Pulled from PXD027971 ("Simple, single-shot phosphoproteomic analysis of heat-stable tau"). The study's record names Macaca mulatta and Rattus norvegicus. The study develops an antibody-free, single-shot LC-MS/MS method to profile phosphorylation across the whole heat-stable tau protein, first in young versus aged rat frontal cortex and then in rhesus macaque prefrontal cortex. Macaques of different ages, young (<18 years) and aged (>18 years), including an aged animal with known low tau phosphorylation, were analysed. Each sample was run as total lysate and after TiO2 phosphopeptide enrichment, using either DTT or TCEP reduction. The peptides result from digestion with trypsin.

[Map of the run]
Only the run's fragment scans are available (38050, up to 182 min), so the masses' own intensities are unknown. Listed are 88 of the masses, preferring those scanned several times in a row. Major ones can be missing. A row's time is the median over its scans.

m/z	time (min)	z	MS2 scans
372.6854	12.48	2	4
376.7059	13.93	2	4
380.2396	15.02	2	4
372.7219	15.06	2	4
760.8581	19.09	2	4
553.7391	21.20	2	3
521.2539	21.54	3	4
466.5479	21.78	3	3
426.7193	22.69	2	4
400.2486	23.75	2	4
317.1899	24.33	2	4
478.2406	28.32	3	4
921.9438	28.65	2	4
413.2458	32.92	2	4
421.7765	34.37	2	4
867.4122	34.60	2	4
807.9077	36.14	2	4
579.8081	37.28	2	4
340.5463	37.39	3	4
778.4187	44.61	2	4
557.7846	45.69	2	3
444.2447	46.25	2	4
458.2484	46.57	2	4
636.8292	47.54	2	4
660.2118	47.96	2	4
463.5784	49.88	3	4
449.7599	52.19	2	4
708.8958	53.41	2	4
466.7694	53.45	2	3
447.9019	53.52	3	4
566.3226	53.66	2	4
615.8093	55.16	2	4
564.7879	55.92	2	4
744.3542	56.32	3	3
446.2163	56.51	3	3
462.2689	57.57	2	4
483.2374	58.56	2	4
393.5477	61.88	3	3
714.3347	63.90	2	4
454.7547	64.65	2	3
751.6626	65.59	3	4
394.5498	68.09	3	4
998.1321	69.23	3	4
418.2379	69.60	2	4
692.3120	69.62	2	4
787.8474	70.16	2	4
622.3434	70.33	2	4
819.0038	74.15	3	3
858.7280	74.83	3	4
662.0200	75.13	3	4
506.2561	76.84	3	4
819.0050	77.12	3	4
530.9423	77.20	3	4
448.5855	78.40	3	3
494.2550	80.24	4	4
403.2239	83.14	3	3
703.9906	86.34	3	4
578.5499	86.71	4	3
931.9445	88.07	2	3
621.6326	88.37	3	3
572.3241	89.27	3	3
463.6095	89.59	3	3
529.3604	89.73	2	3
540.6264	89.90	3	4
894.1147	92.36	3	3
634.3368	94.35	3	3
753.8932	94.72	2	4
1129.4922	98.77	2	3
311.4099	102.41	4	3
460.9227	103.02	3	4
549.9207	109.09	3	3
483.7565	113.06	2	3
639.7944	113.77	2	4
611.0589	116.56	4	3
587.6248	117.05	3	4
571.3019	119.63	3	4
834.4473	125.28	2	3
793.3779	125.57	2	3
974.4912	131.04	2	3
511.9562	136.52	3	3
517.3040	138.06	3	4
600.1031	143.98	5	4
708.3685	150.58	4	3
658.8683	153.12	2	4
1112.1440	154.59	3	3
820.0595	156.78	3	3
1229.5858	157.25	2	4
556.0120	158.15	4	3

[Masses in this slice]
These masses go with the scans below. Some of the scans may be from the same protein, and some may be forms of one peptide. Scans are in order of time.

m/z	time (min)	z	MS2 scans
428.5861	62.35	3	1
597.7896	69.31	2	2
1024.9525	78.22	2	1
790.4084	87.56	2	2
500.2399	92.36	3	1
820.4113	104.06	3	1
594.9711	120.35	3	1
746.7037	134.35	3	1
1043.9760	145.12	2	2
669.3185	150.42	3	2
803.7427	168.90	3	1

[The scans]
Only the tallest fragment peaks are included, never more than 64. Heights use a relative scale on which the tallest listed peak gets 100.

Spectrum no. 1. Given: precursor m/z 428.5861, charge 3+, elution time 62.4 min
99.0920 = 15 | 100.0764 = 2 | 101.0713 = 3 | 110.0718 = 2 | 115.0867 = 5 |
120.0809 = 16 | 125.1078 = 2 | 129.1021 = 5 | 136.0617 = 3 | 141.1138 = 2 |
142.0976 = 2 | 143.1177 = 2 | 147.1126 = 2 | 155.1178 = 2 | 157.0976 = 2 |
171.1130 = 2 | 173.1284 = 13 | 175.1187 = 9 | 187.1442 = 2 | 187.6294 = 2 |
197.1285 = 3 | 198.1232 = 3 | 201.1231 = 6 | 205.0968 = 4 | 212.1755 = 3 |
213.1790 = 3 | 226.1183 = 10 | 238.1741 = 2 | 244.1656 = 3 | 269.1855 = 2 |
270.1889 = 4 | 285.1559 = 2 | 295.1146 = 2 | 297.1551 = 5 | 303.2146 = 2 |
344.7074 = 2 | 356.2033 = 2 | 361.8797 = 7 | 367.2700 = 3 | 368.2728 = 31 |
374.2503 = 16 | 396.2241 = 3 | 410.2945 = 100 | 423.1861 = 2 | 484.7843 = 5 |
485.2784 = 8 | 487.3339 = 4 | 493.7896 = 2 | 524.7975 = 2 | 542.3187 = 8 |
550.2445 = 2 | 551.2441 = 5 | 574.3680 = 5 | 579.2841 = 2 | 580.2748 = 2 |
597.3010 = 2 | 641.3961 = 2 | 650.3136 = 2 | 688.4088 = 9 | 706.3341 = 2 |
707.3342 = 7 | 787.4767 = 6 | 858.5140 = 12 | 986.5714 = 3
Ions assigned:
175.1187	y1 +R
303.2146	y2 +K
374.2503	y3 +A
187.6294	y3^2+
487.3339	y4 +I
574.3680	y5 +S
688.4088	y6 +N
344.7074	y6^2+
787.4767	y7 +V
858.5140	y8 +A
986.5714	y9 +Q
493.7896	y9^2+
542.3187	y10^2+ +P
361.8797	y10^3+
201.1231	b2 +LS
484.7843	y9-H2O^2+
485.2784	y9-NH3^2+
173.1284	a2
285.1559	int. AVN
297.1551	int. PQA
396.2241	int. PQAV
597.3010	int. PQAVNS
101.0713	immonium Q
Possible peptides:
  LSPQAVNSIAKR | 99%
Protein: Sorcin (SRI, F7GSM8)

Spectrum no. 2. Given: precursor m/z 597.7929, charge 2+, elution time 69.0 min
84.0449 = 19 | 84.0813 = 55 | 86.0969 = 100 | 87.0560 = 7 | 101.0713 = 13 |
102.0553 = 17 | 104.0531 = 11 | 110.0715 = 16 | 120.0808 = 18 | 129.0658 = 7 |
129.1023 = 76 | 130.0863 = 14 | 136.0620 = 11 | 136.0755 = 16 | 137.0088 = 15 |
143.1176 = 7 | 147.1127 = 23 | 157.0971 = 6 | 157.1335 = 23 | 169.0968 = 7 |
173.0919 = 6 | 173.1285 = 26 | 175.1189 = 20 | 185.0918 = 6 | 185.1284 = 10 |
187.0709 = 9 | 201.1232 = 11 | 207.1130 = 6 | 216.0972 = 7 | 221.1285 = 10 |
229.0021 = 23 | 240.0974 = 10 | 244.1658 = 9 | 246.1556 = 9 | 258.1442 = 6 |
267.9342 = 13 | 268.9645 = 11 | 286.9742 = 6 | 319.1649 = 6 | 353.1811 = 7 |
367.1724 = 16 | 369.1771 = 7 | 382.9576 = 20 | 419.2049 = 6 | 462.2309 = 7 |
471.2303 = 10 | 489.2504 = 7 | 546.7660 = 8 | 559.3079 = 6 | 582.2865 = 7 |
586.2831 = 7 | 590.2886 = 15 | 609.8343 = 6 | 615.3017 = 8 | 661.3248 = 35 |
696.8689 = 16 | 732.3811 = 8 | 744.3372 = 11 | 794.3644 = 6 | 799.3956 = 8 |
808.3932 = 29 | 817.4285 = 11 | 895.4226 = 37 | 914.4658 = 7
Ions assigned:
175.1189	y1 +R
246.1556	y2 +A
462.2309	y4 +SE
590.2886	y5 +Q
661.3248	y6 +A
808.3932	y7 +F
895.4226	y8 +S
187.0709	b2 +AD
369.1771	b4-H2O
84.0449	immonium E-H2O
86.0969	immonium L/I
101.0713	immonium Q
102.0553	immonium E
120.0808	immonium F
Possible peptides:
  ADLSFAQSEAR | 99%
Protein: non-specific serine/threonine protein kinase (MAST4, A0A5F7ZCH5)

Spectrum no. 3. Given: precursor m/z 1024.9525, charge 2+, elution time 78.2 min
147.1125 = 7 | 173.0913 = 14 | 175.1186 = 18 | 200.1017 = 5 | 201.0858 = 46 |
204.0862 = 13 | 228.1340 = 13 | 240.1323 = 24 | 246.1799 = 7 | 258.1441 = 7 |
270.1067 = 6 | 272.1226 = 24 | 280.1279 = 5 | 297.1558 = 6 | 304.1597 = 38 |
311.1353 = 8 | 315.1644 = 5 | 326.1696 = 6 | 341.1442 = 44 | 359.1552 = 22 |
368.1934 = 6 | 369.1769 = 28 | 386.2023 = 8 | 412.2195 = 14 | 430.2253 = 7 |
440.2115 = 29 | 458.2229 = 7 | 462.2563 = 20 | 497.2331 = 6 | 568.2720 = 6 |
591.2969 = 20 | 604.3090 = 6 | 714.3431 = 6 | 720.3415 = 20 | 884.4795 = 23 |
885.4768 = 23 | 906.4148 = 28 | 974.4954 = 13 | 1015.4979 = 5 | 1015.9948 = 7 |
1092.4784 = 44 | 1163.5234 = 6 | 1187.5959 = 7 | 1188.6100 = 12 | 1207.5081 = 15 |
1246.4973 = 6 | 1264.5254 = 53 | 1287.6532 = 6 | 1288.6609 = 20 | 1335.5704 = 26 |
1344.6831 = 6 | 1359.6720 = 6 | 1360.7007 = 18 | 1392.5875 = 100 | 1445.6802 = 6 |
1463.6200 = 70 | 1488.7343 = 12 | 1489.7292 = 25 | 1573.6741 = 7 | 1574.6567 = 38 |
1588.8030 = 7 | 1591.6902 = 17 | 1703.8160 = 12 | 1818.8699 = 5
Ions assigned:
147.1125	y1 +K
246.1799	y2 +V
462.2563	y4 +SE
591.2969	y5 +E
720.3415	y6 +E
906.4148	y7 +W
1092.4784	y9 +GE
1207.5081	y10 +D
1264.5254	y11 +G
1335.5704	y12 +A
1392.5875	y13 +G
1463.6200	y14 +A
1591.6902	y15 +Q
201.0858	b2 +AE
272.1226	b3 +A
359.1552	b4 +S
458.2229	b5 +V
714.3431	b8 +QAG
1246.4973	y11-H2O
1573.6741	y15-H2O
1574.6567	y15-NH3
341.1442	b4-H2O
440.2115	b5-H2O
568.2720	b6-H2O
173.0913	a2
430.2253	a5
200.1017	int. QA
228.1340	int. VQ
240.1323	int. ASV-H2O
258.1441	int. ASV
297.1558	int. SVQ-H2O
315.1644	int. SVQ
386.2023	int. ASVQ
Possible peptides:
  AEASVQAGAGDGEWEESEVK | 99%
Protein: AHNAK nucleoprotein (AHNAK, F6S2X3)

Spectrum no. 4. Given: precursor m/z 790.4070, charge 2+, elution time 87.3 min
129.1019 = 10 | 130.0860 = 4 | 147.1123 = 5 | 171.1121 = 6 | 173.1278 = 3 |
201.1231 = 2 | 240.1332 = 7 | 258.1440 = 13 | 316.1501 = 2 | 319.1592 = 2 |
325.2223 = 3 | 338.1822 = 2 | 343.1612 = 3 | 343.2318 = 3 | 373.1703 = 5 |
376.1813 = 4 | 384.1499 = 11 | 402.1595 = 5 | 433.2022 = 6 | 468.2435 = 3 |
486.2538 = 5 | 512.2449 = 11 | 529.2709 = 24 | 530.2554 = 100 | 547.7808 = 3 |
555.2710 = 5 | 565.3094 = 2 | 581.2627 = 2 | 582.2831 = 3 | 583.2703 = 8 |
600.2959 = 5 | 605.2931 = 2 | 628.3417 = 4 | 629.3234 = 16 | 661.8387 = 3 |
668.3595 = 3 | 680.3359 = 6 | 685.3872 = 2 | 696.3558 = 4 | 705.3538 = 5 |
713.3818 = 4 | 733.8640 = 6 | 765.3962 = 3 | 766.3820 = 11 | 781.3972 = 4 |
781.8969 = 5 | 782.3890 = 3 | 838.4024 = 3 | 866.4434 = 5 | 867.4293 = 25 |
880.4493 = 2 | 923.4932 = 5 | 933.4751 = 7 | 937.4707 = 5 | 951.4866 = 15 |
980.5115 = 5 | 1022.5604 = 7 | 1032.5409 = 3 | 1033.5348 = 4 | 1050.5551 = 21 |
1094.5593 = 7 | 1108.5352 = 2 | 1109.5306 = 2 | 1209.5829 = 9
Ions assigned: -
Possible peptides: no peptide assigned
Some peaks fit a peptide that may have been co-isolated: IGSLDNITHVPGGGNK, charge 2, m/z 789.92; its peaks: y1 147.1123, b2 171.1121, b3 258.1440, b5 486.2538, y6 529.2709, b6 600.2959, y7 628.3417, b7 713.3818, y8 765.3962, y9 866.4434, b9 951.4866, b10 1050.5551

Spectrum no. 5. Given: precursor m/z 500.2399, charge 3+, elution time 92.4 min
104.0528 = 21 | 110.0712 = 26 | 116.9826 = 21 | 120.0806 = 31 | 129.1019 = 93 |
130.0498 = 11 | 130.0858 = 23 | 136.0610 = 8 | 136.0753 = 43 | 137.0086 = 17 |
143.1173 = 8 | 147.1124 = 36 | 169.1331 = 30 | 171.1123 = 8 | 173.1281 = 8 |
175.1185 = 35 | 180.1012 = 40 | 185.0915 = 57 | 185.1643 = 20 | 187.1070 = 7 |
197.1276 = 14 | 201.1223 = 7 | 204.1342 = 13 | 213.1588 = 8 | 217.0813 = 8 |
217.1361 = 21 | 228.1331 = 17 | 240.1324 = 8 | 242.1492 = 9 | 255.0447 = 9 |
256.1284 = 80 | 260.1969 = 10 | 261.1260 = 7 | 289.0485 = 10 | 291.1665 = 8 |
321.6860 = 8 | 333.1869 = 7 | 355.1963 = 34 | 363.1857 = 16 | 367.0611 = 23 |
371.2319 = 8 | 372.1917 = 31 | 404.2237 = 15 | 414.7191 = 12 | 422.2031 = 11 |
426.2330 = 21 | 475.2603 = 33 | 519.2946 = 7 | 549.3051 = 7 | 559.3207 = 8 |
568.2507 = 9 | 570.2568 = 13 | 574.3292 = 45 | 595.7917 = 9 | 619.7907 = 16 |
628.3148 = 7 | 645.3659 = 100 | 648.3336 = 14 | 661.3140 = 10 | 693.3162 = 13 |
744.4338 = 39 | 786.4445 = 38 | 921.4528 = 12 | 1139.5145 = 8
Ions assigned:
147.1124	y1 +K
204.1342	y2 +G
291.1665	y3 +S
422.2031	y4 +M
921.4528	y8
1139.5145	y10 +SM
570.2568	y10^2+
619.7907	y11^2+ +V
693.3162	y12^2+ +M[Oxidation]
261.1260	b2 +LM[Oxidation]
129.1019	y1-H2O
130.0858	y1-NH3
187.1070	y2-NH3
661.3140	y12-CH4SO^2+
197.1276	b2-CH4SO
104.0528	immonium M
Possible peptides:
  LM[Oxidation]VSMLDRDMSGK | 90%
Protein: Sorcin (SRI, F7GSM8)

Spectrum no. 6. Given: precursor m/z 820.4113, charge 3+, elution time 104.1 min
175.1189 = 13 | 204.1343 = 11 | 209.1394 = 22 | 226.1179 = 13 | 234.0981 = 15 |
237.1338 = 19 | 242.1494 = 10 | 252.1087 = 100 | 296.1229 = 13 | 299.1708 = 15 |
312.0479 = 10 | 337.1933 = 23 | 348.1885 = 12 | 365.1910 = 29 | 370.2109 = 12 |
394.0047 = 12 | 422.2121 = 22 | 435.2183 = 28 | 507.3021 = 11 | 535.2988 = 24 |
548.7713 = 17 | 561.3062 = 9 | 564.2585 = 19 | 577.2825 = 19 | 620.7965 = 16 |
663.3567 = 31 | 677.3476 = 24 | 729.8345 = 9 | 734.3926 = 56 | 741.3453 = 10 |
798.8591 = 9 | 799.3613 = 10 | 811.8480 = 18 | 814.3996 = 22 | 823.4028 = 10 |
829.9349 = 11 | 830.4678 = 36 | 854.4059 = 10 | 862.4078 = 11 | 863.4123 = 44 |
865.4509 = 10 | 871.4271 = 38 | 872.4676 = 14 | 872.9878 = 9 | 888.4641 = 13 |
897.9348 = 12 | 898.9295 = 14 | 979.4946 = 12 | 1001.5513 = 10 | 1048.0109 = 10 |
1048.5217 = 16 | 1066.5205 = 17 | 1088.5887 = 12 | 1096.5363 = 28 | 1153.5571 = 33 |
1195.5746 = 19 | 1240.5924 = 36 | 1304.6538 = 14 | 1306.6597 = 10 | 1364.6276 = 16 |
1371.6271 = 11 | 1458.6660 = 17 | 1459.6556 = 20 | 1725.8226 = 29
Ions assigned:
204.1343	y2 +GK
348.1885	y4 +GS
435.2183	y5 +S
564.2585	y6 +E
677.3476	y7 +L
814.3996	y8 +H
871.4271	y9 +G
1096.5363	y11 +PQ
548.7713	y11^2+
1153.5571	y12 +G
577.2825	y12^2+
1240.5924	y13 +S
620.7965	y13^2+
1371.6271	y14 +M
1458.6660	y15 +S
729.8345	y15^2+
1725.8226	y18 +PGL
863.4123	y18^2+
898.9295	y19^2+ +A
1048.0109	y22^2+ +GLQ
252.1087	b3 +GGH
365.1910	b4 +I
422.2121	b5 +G
535.2988	b6 +L
663.3567	b7 +Q
734.3926	b8 +A
888.4641	b10 +PG
1001.5513	b11 +L
1088.5887	b12 +S
1306.6597	b14 +MS
823.4028	b18^2+
854.4059	y9-NH3
234.0981	b3-H2O
507.3021	a6
226.1179	int. PQ
242.1494	int. LQ
299.1708	int. GLQ
370.2109	int. GLQA
1048.5217	y22^2+ isotope
Possible peptides:
  GGHIGLQAPGLSMSGPQGHLESGSGK | 99%
Protein: AHNAK nucleoprotein (AHNAK, F6S2X3)

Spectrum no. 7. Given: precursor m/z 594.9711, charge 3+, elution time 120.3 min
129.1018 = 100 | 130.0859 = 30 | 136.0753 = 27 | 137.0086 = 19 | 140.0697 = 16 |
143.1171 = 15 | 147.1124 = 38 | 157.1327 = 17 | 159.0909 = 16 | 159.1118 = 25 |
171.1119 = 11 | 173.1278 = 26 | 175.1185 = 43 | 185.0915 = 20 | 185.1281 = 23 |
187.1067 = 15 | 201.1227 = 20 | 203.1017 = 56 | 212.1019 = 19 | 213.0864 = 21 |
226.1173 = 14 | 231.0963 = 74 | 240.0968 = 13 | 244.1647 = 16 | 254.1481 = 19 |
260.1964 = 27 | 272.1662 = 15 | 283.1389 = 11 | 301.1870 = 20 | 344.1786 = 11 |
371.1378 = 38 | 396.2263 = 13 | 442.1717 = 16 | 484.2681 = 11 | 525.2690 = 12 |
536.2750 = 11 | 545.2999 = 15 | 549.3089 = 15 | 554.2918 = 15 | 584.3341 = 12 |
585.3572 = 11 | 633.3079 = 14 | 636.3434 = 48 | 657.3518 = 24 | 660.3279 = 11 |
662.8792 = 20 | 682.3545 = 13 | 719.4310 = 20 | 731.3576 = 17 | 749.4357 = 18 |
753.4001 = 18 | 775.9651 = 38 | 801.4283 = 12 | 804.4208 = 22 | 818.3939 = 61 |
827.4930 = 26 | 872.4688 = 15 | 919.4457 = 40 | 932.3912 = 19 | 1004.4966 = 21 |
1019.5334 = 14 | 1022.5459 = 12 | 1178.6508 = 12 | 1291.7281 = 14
Ions assigned:
147.1124	y1 +K
244.1647	y2 +P
301.1870	y3 +G
657.3518	y6 +NLE
804.4208	y7 +F
919.4457	y8 +D
283.1389	b3 +GPQ
396.2263	b4 +I
554.2918	b6 +SA
129.1018	y1-H2O
130.0859	y1-NH3
536.2750	b6-H2O
Possible peptides:
  GPQISAPNVDFNLEGPK | 99%
Protein: AHNAK nucleoprotein (AHNAK, F6S2X3)

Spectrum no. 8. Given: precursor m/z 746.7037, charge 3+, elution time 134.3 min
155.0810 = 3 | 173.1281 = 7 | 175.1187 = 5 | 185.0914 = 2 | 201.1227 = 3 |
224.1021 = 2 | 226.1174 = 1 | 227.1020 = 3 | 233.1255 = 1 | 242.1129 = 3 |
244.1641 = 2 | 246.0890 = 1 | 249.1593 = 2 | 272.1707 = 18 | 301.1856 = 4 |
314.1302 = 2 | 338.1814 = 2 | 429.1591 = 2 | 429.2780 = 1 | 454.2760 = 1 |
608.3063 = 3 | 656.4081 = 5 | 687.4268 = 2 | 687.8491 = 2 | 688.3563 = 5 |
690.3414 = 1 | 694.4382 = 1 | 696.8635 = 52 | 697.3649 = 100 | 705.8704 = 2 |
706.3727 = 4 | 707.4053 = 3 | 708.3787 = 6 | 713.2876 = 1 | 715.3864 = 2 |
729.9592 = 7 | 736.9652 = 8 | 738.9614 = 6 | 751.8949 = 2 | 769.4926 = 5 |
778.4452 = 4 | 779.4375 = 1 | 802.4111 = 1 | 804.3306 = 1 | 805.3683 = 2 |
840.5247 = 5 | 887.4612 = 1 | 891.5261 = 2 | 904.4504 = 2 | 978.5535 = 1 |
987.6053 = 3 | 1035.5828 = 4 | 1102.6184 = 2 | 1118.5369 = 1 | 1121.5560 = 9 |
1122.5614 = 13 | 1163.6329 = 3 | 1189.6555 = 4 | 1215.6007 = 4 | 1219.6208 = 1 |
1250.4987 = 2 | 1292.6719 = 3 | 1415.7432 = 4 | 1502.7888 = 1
Ions assigned:
244.1641	y2 +PK
301.1856	y3 +G
429.2780	y4 +K
656.4081	y6 +NL
769.4926	y7 +I
840.5247	y8 +A
987.6053	y9 +F
1102.6184	y10 +D
1189.6555	y11 +S
1415.7432	y13 +PE
708.3787	y13^2+
1502.7888	y14 +S
751.8949	y14^2+
802.4111	y15^2+ +T
155.0810	b2 +GP
242.1129	b3 +S
1250.4987	b12
224.1021	b3-H2O
804.3306	b8-H2O
Possible peptides:
  GPSFNMTSPESDFAINLKGPK with an M+1 precursor | 99%
Protein: AHNAK nucleoprotein (AHNAK, F6S2X3)

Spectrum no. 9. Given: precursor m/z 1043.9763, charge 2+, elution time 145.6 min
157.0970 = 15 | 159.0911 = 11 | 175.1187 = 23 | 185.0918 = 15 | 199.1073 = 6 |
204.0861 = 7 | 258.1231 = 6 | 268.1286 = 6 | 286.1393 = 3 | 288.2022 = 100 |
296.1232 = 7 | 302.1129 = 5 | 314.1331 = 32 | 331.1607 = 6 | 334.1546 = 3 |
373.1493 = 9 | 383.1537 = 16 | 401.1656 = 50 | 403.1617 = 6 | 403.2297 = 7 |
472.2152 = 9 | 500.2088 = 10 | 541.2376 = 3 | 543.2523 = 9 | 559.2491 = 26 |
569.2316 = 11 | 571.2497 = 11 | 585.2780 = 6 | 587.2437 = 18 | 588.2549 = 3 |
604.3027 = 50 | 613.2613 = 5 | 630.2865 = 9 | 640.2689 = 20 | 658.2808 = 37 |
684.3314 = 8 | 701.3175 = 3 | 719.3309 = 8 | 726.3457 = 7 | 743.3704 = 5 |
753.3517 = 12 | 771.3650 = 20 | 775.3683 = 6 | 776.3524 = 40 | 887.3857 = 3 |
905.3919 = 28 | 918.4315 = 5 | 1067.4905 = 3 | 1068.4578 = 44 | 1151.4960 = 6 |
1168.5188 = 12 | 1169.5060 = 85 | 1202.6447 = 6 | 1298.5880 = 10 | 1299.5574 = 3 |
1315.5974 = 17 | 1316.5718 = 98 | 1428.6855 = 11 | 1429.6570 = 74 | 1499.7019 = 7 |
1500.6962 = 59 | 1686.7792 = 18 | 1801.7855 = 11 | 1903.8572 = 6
Ions assigned:
175.1187	y1 +R
288.2022	y2 +I
403.2297	y3 +D
604.3027	y5 +SN
719.3309	y6 +N[Deamidated]
776.3524	y7 +G
905.3919	y8 +E
1068.4578	y9 +Y
1169.5060	y10 +T
1316.5718	y11 +F
1429.6570	y12 +L
1500.6962	y13 +A
1686.7792	y14 +W
1801.7855	y15 +D
185.0918	b2 +SP
286.1393	b3 +T
401.1656	b4 +D
587.2437	b5 +W
658.2808	b6 +A
771.3650	b7 +L
918.4315	b8 +F
701.3175	y6-H2O
887.3857	y8-H2O
1151.4960	y10-H2O
1299.5574	y11-NH3
268.1286	b3-H2O
383.1537	b4-H2O
569.2316	b5-H2O
640.2689	b6-H2O
753.3517	b7-H2O
157.0970	a2
559.2491	a5
630.2865	a6
743.3704	a7
199.1073	int. PT
258.1231	int. WA
296.1232	int. PTD-H2O
302.1129	int. DW
314.1331	int. PTD
373.1493	int. DWA
403.1617	int. TDW
571.2497	int. PTDWA
684.3314	int. PTDWAL
159.0911	immonium W
Possible peptides:
  SPTDWALFTYEGN[Deamidated]SNDIR | 98%
Protein: Drebrin-like protein (DBNL, A0A1D5QWS7)

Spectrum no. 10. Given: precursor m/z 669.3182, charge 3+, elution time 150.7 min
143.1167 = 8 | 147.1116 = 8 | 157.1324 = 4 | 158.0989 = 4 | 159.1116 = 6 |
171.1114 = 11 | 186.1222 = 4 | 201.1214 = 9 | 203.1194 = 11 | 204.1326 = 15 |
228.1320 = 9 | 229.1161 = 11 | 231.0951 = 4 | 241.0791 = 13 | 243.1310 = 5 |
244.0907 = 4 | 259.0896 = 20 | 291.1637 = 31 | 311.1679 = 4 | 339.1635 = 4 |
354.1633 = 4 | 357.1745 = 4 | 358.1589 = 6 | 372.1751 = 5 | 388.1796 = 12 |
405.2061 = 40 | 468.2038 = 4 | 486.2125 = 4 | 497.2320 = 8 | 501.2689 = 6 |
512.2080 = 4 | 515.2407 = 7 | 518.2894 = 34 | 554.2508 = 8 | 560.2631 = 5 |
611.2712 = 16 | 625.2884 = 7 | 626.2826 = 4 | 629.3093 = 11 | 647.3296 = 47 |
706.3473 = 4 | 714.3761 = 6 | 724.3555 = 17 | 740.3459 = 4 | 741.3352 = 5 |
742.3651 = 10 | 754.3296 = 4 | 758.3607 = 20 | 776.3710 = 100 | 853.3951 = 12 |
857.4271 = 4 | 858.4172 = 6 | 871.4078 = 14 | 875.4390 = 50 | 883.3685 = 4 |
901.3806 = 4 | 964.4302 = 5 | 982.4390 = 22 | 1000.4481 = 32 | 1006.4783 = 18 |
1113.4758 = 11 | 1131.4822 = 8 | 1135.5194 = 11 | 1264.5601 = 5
Ions assigned:
147.1116	y1 +K
204.1326	y2 +G
291.1637	y3 +S
405.2061	y4 +N
518.2894	y5 +L
647.3296	y6 +E
776.3710	y7 +E
875.4390	y8 +V
1006.4783	y9 +M
1135.5194	y10 +E
1264.5601	y11 +E
171.1114	b2 +VA
228.1320	b3 +G
515.2407	b6 +TGE
742.3651	b9 +GGL
871.4078	b10 +E
1000.4481	b11 +E
1131.4822	b12 +M
186.1222	y2-H2O
388.1796	y4-NH3
758.3607	y7-H2O
857.4271	y8-H2O
858.4172	y8-NH3
311.1679	b4-H2O
497.2320	b6-H2O
554.2508	b7-H2O
611.2712	b8-H2O
724.3555	b9-H2O
853.3951	b10-H2O
982.4390	b11-H2O
1113.4758	b12-H2O
143.1167	a2
714.3761	a9
201.1214	int. VE-CO
229.1161	int. VE
231.0951	int. EE-CO
241.0791	int. EE-H2O
243.1310	int. LE
244.0907	int. GEG
259.0896	int. EE
339.1635	int. ELN-H2O
354.1633	int. LEE-H2O
357.1745	int. ELN
358.1589	int. VEE
372.1751	int. LEE
486.2125	int. EELN
Possible peptides:
  VAGTGEGGLEEMVEELNSGK | 99%
Protein: Drebrin-like protein (DBNL, A0A1D5QWS7)

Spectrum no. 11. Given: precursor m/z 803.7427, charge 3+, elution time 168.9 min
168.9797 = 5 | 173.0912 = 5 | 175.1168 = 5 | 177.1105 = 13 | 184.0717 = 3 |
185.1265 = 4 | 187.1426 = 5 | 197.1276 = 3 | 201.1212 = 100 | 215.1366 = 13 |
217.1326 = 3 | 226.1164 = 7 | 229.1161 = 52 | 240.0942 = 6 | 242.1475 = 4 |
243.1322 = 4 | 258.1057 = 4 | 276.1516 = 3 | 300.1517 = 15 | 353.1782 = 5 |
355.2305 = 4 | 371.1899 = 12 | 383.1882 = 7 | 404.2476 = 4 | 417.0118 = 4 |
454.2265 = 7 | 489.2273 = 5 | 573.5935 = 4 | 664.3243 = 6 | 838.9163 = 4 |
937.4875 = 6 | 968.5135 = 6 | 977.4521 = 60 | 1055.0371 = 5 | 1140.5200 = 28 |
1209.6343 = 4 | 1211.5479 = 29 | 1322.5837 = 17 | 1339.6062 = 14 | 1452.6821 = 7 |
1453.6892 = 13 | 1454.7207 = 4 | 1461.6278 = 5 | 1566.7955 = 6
Ions assigned:
276.1516	y2 +EK
404.2476	y3 +K
664.3243	y5 +ME
977.4521	y8 +PTD
489.2273	y8^2+
1140.5200	y9 +Y
1211.5479	y10 +A
1339.6062	y11 +Q
1452.6821	y12 +L
229.1161	b2 +DL
300.1517	b3 +A
1322.5837	y11-NH3
838.9163	y14-NH3^2+
383.1882	b4-H2O
454.2265	b5-H2O
937.4875	b9-H2O
201.1212	a2
173.0912	int. AT
185.1265	int. LA
215.1366	int. LE-CO
240.0942	int. EQ-H2O
242.1475	int. QL
243.1322	int. LE
258.1057	int. EQ
353.1782	int. LEQ-H2O
355.2305	int. QLL
371.1899	int. LEQ
1453.6892	y12 isotope
Possible peptides:
  DLATALEQLLQAYPTDMEKEK with an M+2 precursor | 99%
Protein: BH3-interacting domain death agonist (BID, F6WQU1)

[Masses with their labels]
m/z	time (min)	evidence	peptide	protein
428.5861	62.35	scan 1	LSPQAVNSIAKR	SRI
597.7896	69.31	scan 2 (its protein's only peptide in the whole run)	ADLSFAQSEAR	MAST4 (rests on one peptide)
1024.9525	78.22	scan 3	AEASVQAGAGDGEWEESEVK	AHNAK
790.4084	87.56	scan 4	unknown	-
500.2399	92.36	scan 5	LM[Oxidation]VSMLDRDMSGK	SRI
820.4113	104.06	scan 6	GGHIGLQAPGLSMSGPQGHLESGSGK	AHNAK
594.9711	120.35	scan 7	GPQISAPNVDFNLEGPK	AHNAK
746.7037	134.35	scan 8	GPSFNMTSPESDFAINLKGPK with an M+1 precursor	AHNAK
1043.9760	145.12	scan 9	SPTDWALFTYEGN[Deamidated]SNDIR	DBNL
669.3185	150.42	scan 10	VAGTGEGGLEEMVEELNSGK	DBNL
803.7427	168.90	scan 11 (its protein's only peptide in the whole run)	DLATALEQLLQAYPTDMEKEK with an M+2 precursor	BID (rests on one peptide)

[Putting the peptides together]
- Scans 1 and 5: 2 peptides of Sorcin (SRI, F7GSM8). These scans cover residues 77-89 and 136-147 of its 198 residues.
- Scans 3, 6, 7 and 8: 4 peptides of AHNAK nucleoprotein (AHNAK, F6S2X3). These scans cover residues 5379-5395, 5480-5500, 5565-5590 and 5622-5641 of its 5825 residues.
- Scans 9 and 10: 2 peptides of Drebrin-like protein (DBNL, A0A1D5QWS7). These scans cover residues 24-61 of its 388 residues.